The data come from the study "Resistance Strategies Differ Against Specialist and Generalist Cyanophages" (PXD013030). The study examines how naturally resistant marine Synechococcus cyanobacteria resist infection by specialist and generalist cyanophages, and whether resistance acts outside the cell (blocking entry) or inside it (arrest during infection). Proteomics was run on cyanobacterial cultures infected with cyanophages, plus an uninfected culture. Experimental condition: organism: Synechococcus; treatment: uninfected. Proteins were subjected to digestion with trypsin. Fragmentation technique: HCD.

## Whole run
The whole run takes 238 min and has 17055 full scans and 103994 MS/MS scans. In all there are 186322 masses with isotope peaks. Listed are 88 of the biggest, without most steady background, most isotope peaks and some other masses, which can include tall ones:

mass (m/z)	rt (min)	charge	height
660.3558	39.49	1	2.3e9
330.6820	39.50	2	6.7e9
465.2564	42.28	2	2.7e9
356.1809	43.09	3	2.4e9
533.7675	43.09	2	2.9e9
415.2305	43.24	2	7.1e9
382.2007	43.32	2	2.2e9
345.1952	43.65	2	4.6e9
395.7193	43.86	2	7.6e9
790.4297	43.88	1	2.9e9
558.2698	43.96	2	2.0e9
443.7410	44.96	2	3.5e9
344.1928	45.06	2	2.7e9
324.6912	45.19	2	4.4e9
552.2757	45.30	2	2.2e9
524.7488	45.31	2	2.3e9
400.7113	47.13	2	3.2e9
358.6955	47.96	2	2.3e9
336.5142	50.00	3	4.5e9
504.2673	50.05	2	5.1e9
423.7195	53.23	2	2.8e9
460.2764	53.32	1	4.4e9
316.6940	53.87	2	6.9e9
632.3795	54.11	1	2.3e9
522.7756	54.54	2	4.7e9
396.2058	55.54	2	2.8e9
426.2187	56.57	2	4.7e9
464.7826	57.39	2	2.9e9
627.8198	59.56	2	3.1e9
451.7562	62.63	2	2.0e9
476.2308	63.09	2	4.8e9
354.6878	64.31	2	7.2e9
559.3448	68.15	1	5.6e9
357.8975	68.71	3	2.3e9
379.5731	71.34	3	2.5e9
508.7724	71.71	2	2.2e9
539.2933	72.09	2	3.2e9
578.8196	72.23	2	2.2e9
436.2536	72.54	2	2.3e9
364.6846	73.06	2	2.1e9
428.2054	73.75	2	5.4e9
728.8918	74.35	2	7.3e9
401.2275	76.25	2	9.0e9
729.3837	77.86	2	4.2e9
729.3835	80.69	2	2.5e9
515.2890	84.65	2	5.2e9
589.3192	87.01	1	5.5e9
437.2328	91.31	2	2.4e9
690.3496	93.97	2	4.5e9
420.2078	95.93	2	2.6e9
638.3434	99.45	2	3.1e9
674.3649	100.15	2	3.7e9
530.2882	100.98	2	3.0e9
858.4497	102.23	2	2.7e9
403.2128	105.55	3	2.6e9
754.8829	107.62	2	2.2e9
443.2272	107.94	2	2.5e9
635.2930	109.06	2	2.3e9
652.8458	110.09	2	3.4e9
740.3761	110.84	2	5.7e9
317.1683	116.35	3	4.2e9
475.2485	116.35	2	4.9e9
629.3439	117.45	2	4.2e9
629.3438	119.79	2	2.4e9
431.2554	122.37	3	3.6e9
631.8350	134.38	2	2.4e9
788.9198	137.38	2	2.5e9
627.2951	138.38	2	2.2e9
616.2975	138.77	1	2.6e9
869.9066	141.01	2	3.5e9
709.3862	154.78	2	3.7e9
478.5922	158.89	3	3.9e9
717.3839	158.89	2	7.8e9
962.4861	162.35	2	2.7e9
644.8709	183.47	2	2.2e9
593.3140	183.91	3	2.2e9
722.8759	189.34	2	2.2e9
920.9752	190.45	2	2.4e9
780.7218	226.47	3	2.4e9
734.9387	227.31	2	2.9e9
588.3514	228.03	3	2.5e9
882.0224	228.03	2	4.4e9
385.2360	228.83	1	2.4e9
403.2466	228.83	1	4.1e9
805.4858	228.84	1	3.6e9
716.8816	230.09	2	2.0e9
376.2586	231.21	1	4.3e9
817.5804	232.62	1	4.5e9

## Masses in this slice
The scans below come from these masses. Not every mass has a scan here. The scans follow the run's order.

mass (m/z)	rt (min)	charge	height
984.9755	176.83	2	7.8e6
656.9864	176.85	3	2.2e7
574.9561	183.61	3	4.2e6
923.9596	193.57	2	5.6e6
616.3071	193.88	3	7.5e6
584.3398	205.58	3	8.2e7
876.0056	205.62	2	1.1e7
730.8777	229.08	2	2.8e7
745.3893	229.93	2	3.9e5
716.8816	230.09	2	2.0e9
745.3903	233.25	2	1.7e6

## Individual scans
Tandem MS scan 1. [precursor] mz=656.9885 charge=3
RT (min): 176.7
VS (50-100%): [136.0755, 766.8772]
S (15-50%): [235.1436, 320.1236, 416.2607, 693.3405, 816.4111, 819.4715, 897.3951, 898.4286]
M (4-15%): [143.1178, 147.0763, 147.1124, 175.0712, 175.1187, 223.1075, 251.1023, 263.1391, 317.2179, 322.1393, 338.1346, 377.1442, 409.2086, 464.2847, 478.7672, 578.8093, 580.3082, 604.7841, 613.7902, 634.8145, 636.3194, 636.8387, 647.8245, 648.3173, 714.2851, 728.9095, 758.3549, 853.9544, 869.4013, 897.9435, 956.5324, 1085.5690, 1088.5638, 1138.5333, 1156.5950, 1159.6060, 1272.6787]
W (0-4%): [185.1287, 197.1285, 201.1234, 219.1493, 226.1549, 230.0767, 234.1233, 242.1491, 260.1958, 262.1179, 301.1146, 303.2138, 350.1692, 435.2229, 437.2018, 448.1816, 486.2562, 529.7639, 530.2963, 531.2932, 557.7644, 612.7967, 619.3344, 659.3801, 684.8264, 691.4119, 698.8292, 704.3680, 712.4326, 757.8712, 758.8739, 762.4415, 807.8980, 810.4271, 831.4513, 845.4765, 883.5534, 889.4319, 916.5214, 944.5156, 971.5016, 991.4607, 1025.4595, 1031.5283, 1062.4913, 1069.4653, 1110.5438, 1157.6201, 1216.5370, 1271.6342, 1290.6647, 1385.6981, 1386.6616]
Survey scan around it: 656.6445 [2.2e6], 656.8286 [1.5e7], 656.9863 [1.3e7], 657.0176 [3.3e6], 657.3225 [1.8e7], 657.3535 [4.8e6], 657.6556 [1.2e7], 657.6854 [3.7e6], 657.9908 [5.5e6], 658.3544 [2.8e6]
Match: SSYVFNDAEHGANLFGLK
Conf.: confident
Labelled peaks: 147.1124 (y1) | 260.1958 (y2) | 317.2179 (y3) | 464.2847 (y4) | 691.4119 (y6) | 762.4415 (y7) | 819.4715 (y8) | 956.5324 (y9) | 478.7672 (y9^2) | 1085.5690 (y10) | 1156.5950 (y11) | 578.8093 (y11^2) | 1271.6342 (y12) | 636.3194 (y12^2) | 693.3405 (y13^2) | 766.8772 (y14^2) | 816.4111 (y15^2) | 897.9435 (y16^2) | 175.0712 (b2) | 338.1346 (b3) | 437.2018 (b4) | 684.8264 (y13-17^2) | 757.8712 (y14-18^2) | 758.3549 (y14-17^2) | 807.8980 (y15-17^2) | 889.4319 (y16-17^2) | 320.1236 (b3-18) | 147.0763 (a2) | 409.2086 (a4) | 223.1075 (internal SY-28) | 230.0767 (internal ND) | 234.1233 (internal FN-28) | 235.1436 (internal YV-28) | 251.1023 (internal SY) | 262.1179 (internal FN) | 263.1391 (internal YV) | 301.1146 (internal NDA) | 350.1692 (internal SYV) | 377.1442 (internal FND) | 448.1816 (internal FNDA) | 136.0755 (Imm-Y)

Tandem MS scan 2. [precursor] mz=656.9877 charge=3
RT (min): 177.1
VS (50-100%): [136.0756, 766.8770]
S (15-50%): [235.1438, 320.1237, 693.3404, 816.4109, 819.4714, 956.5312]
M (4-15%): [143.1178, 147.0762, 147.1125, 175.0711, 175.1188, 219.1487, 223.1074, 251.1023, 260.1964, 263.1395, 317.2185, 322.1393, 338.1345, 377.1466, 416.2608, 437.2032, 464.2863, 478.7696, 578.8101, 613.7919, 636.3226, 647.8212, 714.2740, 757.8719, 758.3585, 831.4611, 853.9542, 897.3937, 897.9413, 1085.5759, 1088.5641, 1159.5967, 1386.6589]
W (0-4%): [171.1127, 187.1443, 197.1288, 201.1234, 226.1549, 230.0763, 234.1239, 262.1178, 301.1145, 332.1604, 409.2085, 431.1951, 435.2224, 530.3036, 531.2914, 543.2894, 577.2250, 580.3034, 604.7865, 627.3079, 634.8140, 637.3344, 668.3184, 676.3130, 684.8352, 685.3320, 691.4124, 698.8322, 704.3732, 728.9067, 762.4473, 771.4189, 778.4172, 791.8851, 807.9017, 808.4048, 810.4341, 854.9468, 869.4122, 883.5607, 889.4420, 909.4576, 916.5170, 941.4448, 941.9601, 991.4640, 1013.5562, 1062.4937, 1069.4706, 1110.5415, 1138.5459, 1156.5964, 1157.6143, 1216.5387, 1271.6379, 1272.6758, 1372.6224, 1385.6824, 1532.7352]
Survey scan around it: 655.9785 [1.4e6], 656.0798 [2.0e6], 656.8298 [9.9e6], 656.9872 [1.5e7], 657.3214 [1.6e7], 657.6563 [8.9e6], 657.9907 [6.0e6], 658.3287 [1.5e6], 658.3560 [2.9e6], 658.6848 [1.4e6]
The same precursor as scan 1 and at about the same time. The peaks in common include scan 1's y10, y11^2, y12, y12^2, y13^2, y14^2, y15^2 and y16^2.
Match: SSYVFNDAEHGANLFGLK
Conf.: confident
Labelled peaks: 147.1125 (y1) | 260.1964 (y2) | 317.2185 (y3) | 464.2863 (y4) | 691.4124 (y6) | 762.4473 (y7) | 819.4714 (y8) | 956.5312 (y9) | 478.7696 (y9^2) | 1085.5759 (y10) | 543.2894 (y10^2) | 578.8101 (y11^2) | 1271.6379 (y12) | 636.3226 (y12^2) | 1385.6824 (y13) | 693.3404 (y13^2) | 1532.7352 (y14) | 766.8770 (y14^2) | 816.4109 (y15^2) | 897.9413 (y16^2) | 175.0711 (b2) | 338.1345 (b3) | 437.2032 (b4) | 684.8352 (y13-17^2) | 757.8719 (y14-18^2) | 758.3585 (y14-17^2) | 807.9017 (y15-17^2) | 320.1237 (b3-18) | 147.0762 (a2) | 409.2085 (a4) | 143.1178 (internal GL-28) | 171.1127 (internal GL) | 223.1074 (internal SY-28) | 230.0763 (internal ND) | 234.1239 (internal FN-28) | 235.1438 (internal YV-28) | 251.1023 (internal SY) | 262.1178 (internal FN) | 263.1395 (internal YV) | 301.1145 (internal NDA) | 377.1466 (internal FND) | 136.0756 (Imm-Y) | 685.3320 (y13-17^2 13C) | 808.4048 (y15-17^2 13C)

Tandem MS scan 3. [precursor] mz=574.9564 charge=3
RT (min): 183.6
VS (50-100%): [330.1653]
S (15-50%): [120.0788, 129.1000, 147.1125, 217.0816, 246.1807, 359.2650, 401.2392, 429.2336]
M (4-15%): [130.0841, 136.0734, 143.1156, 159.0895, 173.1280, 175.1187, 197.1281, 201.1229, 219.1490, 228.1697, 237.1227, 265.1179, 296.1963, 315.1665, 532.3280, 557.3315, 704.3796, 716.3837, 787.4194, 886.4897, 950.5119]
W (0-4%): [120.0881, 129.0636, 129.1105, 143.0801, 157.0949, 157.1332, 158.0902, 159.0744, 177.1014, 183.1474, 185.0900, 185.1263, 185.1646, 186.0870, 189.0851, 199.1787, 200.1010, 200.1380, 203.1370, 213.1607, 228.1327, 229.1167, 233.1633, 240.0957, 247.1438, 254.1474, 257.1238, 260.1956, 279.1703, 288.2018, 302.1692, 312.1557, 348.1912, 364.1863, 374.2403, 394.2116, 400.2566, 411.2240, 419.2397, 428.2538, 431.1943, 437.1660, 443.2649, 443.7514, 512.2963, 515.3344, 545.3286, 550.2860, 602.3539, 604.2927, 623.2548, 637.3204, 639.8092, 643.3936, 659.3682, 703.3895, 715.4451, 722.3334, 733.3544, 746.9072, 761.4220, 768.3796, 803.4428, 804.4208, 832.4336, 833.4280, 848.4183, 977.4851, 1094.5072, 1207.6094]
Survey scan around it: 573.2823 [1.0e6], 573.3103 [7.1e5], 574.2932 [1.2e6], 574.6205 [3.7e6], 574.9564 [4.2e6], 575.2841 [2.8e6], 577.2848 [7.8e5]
Match: not identified

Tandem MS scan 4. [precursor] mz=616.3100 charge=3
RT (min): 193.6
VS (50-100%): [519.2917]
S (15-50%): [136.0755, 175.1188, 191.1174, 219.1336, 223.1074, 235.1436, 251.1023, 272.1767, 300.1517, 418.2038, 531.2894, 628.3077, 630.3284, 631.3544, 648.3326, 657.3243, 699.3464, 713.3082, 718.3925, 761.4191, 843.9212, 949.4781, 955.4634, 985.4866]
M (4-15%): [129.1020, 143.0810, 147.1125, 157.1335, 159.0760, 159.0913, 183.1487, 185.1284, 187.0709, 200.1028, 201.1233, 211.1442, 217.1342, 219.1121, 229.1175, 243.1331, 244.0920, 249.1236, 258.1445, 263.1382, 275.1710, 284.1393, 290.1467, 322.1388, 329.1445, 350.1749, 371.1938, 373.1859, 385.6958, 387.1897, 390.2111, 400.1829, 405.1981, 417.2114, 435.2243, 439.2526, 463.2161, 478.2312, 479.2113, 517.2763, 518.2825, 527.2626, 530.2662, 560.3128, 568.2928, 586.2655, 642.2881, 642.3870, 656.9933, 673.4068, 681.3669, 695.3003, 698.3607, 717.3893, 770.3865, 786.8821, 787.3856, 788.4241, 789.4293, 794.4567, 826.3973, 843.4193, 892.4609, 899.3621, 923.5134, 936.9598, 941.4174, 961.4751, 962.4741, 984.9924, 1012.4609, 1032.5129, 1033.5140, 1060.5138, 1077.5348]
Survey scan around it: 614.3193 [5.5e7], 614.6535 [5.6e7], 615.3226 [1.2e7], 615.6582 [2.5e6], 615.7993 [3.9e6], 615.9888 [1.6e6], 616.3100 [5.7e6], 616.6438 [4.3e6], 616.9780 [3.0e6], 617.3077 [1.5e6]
Match: WIAEQAAQGMLEPFQK
Conf.: confident
Labelled peaks: 147.1125 (y1) | 275.1710 (y2) | 519.2917 (y4) | 648.3326 (y5) | 761.4191 (y6) | 892.4609 (y7) | 949.4781 (y8) | 1077.5348 (y9) | 628.3077 (b5) | 699.3464 (b6) | 770.3865 (b7) | 955.4634 (b9) | 129.1020 (y1-18) | 258.1445 (y2-17) | 630.3284 (y5-18) | 1060.5138 (y9-17) | 530.2662 (y9-18^2) | 272.1767 (a2) | 329.1445 (internal AEQ) | 373.1859 (internal PFQ) | 400.1829 (internal AEQA) | 159.0913 (Imm-W)

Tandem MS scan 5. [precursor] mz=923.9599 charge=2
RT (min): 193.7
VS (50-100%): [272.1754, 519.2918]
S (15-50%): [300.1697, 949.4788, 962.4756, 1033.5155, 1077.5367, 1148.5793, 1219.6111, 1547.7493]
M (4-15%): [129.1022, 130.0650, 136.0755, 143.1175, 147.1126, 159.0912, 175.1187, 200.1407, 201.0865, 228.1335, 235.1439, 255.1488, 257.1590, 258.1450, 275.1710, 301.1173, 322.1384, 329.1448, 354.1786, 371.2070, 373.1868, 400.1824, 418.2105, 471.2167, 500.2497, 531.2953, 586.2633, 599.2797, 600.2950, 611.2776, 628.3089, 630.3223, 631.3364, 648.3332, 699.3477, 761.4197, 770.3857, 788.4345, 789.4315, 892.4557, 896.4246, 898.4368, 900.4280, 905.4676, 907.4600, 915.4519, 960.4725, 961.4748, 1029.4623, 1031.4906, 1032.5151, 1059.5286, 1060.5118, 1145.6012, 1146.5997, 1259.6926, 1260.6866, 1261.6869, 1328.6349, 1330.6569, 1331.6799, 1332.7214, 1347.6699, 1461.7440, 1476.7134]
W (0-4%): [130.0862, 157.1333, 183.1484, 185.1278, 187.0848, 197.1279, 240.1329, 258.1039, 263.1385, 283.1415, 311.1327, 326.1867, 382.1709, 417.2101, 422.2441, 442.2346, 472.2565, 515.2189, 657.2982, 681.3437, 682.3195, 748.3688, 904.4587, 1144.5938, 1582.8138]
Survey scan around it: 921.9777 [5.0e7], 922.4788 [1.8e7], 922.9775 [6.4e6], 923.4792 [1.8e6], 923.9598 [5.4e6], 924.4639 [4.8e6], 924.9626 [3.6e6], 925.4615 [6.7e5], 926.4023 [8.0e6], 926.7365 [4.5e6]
The same neutral mass as scan 4, at another charge and at about the same time. Recurring here: scan 4's y1, y2, y4, y5, y6, y7, y8 and y9.
Match: WIAEQAAQGMLEPFQK
Conf.: confident
Labelled peaks: 147.1126 (y1) | 275.1710 (y2) | 519.2918 (y4) | 648.3332 (y5) | 761.4197 (y6) | 892.4557 (y7) | 949.4788 (y8) | 1077.5367 (y9) | 1148.5793 (y10) | 1219.6111 (y11) | 1347.6699 (y12) | 1476.7134 (y13) | 1547.7493 (y14) | 300.1697 (b2) | 371.2070 (b3) | 500.2497 (b4) | 628.3089 (b5) | 699.3477 (b6) | 770.3857 (b7) | 898.4368 (b8) | 1328.6349 (b12) | 129.1022 (y1-18) | 130.0862 (y1-17) | 257.1590 (y2-18) | 258.1450 (y2-17) | 630.3223 (y5-18) | 1059.5286 (y9-18) | 1060.5118 (y9-17) | 611.2776 (b5-17) | 682.3195 (b6-17) | 272.1754 (a2) | 472.2565 (a4) | 915.4519 (prec-17^2) | 157.1333 (internal IA-28) | 185.1278 (internal IA) | 201.0865 (internal AE) | 311.1327 (internal AEQ-18) | 329.1448 (internal AEQ) | 373.1868 (internal PFQ) | 400.1824 (internal AEQA) | 159.0912 (Imm-W)

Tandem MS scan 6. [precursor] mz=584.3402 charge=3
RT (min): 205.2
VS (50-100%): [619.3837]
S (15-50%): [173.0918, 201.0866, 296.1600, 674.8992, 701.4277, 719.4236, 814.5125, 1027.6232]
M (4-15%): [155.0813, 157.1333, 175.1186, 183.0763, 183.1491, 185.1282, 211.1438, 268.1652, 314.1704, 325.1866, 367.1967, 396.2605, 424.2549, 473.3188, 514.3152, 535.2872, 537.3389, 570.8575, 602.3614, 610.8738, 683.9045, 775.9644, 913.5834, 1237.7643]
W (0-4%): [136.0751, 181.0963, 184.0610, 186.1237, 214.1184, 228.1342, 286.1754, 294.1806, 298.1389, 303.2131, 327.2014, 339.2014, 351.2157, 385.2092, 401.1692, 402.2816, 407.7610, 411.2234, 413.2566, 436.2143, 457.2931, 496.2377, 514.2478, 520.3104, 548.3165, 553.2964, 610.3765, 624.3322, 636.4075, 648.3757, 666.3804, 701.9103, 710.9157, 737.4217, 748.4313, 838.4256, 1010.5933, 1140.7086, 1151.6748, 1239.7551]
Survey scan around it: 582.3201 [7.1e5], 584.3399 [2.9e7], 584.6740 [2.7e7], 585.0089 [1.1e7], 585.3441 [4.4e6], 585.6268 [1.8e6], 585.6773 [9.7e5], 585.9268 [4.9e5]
Match: EAIAEPLNVIVEAVKR
Conf.: confident
Labelled peaks: 175.1186 (y1) | 303.2131 (y2) | 402.2816 (y3) | 473.3188 (y4) | 602.3614 (y5) | 701.4277 (y6) | 351.2157 (y6^2) | 814.5125 (y7) | 407.7610 (y7^2) | 913.5834 (y8) | 457.2931 (y8^2) | 1027.6232 (y9) | 514.3152 (y9^2) | 1140.7086 (y10) | 570.8575 (y10^2) | 1237.7643 (y11) | 619.3837 (y11^2) | 683.9045 (y12^2) | 719.4236 (y13^2) | 775.9644 (y14^2) | 201.0866 (b2) | 314.1704 (b3) | 385.2092 (b4) | 514.2478 (b5) | 838.4256 (b8) | 1010.5933 (y9-17) | 610.3765 (y11-18^2) | 610.8738 (y11-17^2) | 674.8992 (y12-18^2) | 710.9157 (y13-17^2) | 183.0763 (b2-18) | 296.1600 (b3-18) | 367.1967 (b4-18) | 496.2377 (b5-18) | 173.0918 (a2) | 286.1754 (a3) | 157.1333 (internal AI-28) | 183.1491 (internal PL-28) | 185.1282 (internal AI) | 186.1237 (internal NV-28) | 211.1438 (internal PL) | 214.1184 (internal NV) | 228.1342 (internal LN) | 298.1389 (internal AEP) | 325.1866 (internal PLN) | 327.2014 (internal LNV) | 411.2234 (internal IAEP) | 424.2549 (internal PLNV) | 537.3389 (internal PLNVI) | 636.4075 (internal PLNVIV)

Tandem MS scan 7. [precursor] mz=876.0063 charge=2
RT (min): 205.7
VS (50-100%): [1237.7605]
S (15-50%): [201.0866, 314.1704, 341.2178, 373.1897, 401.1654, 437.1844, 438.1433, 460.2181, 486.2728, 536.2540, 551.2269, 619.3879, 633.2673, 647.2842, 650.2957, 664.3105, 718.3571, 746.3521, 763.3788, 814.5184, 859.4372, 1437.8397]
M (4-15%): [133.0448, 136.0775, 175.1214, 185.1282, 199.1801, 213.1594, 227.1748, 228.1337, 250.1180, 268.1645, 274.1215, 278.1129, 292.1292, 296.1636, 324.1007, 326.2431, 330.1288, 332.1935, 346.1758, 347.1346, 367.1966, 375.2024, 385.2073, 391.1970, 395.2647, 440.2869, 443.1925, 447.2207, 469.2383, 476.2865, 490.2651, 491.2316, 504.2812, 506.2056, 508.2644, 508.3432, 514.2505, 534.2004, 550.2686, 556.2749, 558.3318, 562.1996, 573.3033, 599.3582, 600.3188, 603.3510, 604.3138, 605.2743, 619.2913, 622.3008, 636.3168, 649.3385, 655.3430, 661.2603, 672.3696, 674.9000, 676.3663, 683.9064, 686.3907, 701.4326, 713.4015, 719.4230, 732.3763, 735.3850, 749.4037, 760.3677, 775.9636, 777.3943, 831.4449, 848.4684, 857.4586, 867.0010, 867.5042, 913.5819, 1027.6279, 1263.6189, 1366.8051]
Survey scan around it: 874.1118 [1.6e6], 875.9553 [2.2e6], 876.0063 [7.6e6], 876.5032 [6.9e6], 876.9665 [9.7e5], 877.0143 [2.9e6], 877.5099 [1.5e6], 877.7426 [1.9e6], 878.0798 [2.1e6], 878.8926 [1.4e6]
Same neutral mass as scan 6, in a different charge state. The peaks in common include scan 6's y7, y8, y9, y11, y11^2, y12^2, y13^2 and y14^2.
Match: EAIAEPLNVIVEAVKR
Conf.: confident
Labelled peaks: 175.1214 (y1) | 701.4326 (y6) | 814.5184 (y7) | 913.5819 (y8) | 1027.6279 (y9) | 1237.7605 (y11) | 619.3879 (y11^2) | 1366.8051 (y12) | 683.9064 (y12^2) | 1437.8397 (y13) | 719.4230 (y13^2) | 775.9636 (y14^2) | 201.0866 (b2) | 314.1704 (b3) | 385.2073 (b4) | 514.2505 (b5) | 674.9000 (y12-18^2) | 296.1636 (b3-18) | 367.1966 (b4-18) | 867.0010 (prec-18^2) | 440.2869 (internal LNVI) | 867.5042 (prec-18^2 13C)

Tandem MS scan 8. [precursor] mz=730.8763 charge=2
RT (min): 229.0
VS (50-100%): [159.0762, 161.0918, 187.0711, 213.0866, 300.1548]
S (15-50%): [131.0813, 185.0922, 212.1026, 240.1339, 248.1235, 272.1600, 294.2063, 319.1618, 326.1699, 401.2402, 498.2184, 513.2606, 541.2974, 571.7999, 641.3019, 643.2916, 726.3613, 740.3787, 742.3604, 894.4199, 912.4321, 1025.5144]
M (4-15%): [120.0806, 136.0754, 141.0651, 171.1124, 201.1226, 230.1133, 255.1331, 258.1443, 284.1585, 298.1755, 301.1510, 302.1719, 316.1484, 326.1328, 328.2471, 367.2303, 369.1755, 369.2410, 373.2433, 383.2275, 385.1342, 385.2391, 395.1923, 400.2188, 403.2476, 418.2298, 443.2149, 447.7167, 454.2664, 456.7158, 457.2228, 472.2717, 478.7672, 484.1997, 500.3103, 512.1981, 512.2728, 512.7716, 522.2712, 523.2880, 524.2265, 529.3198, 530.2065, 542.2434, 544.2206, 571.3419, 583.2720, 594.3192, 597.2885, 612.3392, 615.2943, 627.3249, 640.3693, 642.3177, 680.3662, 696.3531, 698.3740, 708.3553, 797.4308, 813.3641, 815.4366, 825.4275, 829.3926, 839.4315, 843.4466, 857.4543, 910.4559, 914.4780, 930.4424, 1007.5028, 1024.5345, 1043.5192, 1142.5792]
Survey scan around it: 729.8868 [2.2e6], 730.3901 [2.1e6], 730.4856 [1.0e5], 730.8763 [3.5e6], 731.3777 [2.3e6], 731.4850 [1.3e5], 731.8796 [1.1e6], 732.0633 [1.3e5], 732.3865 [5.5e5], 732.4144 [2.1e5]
Match: DAISEVVS(fo)TLVASAA
Conf.: leaning
Labelled peaks: 161.0918 (y2) | 248.1235 (y3) | 319.1618 (y4) | 418.2298 (y5) | 187.0711 (b2) | 300.1548 (b3) | 615.2943 (b6) | 829.3926 (b8) | 930.4424 (b9) | 1043.5192 (b10) | 1142.5792 (b11) | 230.1133 (y3-18) | 301.1510 (y4-18) | 400.2188 (y5-18) | 369.1755 (b4-18) | 498.2184 (b5-18) | 597.2885 (b6-18) | 696.3531 (b7-18) | 912.4321 (b9-18) | 1025.5144 (b10-18) | 159.0762 (a2) | 272.1600 (a3) | 240.1339 (internal VAS-18) | 258.1443 (internal VAS) | 316.1484 (internal SEV) | 443.2149 (internal EVVS(fo))

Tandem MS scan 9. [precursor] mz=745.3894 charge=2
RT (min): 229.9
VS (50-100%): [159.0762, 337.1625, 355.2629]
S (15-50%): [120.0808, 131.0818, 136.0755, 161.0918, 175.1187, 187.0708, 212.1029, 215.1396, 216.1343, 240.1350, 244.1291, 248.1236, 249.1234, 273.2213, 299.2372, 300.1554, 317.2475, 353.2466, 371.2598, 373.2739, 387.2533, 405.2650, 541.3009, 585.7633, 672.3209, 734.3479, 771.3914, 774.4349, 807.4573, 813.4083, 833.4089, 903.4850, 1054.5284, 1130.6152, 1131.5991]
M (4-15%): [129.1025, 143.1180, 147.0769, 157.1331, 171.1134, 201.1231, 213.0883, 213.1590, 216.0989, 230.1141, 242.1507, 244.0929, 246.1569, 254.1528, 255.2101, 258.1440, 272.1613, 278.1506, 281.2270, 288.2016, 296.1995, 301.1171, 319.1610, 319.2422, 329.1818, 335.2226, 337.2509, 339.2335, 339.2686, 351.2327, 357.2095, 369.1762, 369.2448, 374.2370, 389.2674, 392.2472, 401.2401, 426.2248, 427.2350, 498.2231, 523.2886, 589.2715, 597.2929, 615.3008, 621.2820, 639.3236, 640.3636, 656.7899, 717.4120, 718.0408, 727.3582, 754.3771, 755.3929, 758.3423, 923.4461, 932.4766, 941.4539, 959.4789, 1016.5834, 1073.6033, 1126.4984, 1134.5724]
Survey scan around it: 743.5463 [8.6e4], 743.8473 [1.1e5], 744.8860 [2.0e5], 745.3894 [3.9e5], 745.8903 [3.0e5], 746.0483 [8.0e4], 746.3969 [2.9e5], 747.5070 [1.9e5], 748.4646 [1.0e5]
Match: DAISE(cam)VVSTLVASAA
Conf.: tentative
Labelled peaks: 161.0918 (y2) | 248.1236 (y3) | 319.1610 (y4) | 187.0708 (b2) | 300.1554 (b3) | 672.3209 (b6) | 771.3914 (b7) | 230.1141 (y3-18) | 369.1762 (b4-18) | 941.4539 (b9-18) | 159.0762 (a2) | 272.1613 (a3)

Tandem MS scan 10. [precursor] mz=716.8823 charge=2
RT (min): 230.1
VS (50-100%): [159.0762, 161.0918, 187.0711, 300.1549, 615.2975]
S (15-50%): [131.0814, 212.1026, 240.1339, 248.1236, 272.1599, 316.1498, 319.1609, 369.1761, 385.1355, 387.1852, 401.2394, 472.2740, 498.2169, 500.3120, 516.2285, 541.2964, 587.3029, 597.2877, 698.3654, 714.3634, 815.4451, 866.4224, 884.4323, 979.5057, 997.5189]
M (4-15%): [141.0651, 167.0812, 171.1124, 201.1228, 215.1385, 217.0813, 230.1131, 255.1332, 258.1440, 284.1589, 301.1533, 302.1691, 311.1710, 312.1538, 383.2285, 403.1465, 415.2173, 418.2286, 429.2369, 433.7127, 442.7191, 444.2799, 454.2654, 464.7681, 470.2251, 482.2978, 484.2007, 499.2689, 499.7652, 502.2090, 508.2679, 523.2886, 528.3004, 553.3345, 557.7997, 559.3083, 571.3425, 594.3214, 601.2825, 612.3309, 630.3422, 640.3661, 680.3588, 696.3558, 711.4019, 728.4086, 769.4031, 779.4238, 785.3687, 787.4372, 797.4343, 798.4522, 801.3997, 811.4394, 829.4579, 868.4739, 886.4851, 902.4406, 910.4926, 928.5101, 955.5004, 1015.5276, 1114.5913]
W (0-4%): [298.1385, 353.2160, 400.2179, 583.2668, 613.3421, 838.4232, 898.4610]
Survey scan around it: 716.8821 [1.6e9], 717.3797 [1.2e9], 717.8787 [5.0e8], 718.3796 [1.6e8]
Match: DAISEVVSTLVASAA
Conf.: confident
Labelled peaks: 161.0918 (y2) | 248.1236 (y3) | 319.1609 (y4) | 418.2286 (y5) | 187.0711 (b2) | 300.1549 (b3) | 387.1852 (b4) | 516.2285 (b5) | 615.2975 (b6) | 714.3634 (b7) | 801.3997 (b8) | 902.4406 (b9) | 1015.5276 (b10) | 1114.5913 (b11) | 230.1131 (y3-18) | 301.1533 (y4-18) | 400.2179 (y5-18) | 369.1761 (b4-18) | 498.2169 (b5-18) | 597.2877 (b6-18) | 696.3558 (b7-18) | 884.4323 (b9-18) | 997.5189 (b10-18) | 159.0762 (a2) | 272.1599 (a3) | 587.3029 (a6) | 171.1124 (internal VA) | 201.1228 (internal IS) | 215.1385 (internal TL) | 217.0813 (internal SE) | 240.1339 (internal VAS-18) | 258.1440 (internal VAS) | 284.1589 (internal STL-18) | 298.1385 (internal SEV-18) | 302.1691 (internal STL) | 316.1498 (internal SEV) | 401.2394 (internal VSTL) | 415.2173 (internal SEVV) | 429.2369 (internal ISEV)

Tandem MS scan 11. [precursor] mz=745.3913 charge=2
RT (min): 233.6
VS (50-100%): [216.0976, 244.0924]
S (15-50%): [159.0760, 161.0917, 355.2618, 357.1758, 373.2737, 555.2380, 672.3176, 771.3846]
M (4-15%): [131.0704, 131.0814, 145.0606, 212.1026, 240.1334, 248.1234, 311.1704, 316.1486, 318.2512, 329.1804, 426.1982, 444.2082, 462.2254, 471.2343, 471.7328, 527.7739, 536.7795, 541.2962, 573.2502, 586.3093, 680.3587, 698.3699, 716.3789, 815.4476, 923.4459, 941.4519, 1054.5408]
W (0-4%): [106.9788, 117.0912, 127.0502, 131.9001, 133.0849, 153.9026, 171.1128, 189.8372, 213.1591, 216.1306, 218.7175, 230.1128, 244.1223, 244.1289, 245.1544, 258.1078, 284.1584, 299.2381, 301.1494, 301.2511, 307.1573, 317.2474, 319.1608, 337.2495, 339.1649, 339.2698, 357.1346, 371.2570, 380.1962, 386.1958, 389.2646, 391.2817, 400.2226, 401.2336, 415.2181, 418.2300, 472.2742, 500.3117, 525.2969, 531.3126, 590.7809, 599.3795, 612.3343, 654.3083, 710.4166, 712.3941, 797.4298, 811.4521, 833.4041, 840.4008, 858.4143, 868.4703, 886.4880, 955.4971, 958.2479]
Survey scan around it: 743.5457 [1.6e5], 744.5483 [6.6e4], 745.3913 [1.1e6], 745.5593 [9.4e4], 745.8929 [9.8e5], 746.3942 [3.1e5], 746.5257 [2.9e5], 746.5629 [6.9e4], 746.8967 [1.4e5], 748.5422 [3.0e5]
Against scan 10, the neutral mass is about 57.02 Da heavier. Shared peaks include that scan's y2, y3, y4 and y5. Moved by the same mass: scan 10's b2 to 244.0924, b3 to 357.1758, b4 to 444.2082, b5 to 573.2502, b6 to 672.3176.
Match: (cam)-DAISEVVSTLVASAA
Conf.: tentative
Other possibilities: D(cam)AISEVVSTLVASAA (doubtful)
Labelled peaks under the best match: 161.0917 (y2) | 248.1234 (y3) | 319.1608 (y4) | 418.2300 (y5) | 531.3126 (y6) | 244.0924 (b2) | 357.1758 (b3) | 444.2082 (b4) | 573.2502 (b5) | 672.3176 (b6) | 771.3846 (b7) | 858.4143 (b8) | 230.1128 (y3-18) | 301.1494 (y4-18) | 400.2226 (y5-18) | 339.1649 (b3-18) | 426.1982 (b4-18) | 555.2380 (b5-18) | 654.3083 (b6-18) | 840.4008 (b8-18) | 941.4519 (b9-18) | 1054.5408 (b10-18) | 145.0606 (a1) | 216.0976 (a2) | 329.1804 (a3) | 131.0814 (internal AS-28) | 159.0760 (internal AS) | 171.1128 (internal VA) | 213.1591 (internal LV) | 316.1486 (internal SEV) | 415.2181 (internal SEVV)

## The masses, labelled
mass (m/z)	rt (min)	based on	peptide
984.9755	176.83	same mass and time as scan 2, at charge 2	SSYVFNDAEHGANLFGLK
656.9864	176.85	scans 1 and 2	SSYVFNDAEHGANLFGLK
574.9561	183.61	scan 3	no label
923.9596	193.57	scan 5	WIAEQAAQGMLEPFQK
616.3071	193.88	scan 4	WIAEQAAQGMLEPFQK
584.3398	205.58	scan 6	EAIAEPLNVIVEAVKR
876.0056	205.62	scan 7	EAIAEPLNVIVEAVKR
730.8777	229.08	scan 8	DAISEVVS(fo)TLVASAA (uncertain)
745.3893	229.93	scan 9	DAISE(cam)VVSTLVASAA (only a guess)
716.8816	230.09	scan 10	DAISEVVSTLVASAA
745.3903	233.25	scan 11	(cam)-DAISEVVSTLVASAA (uncertain)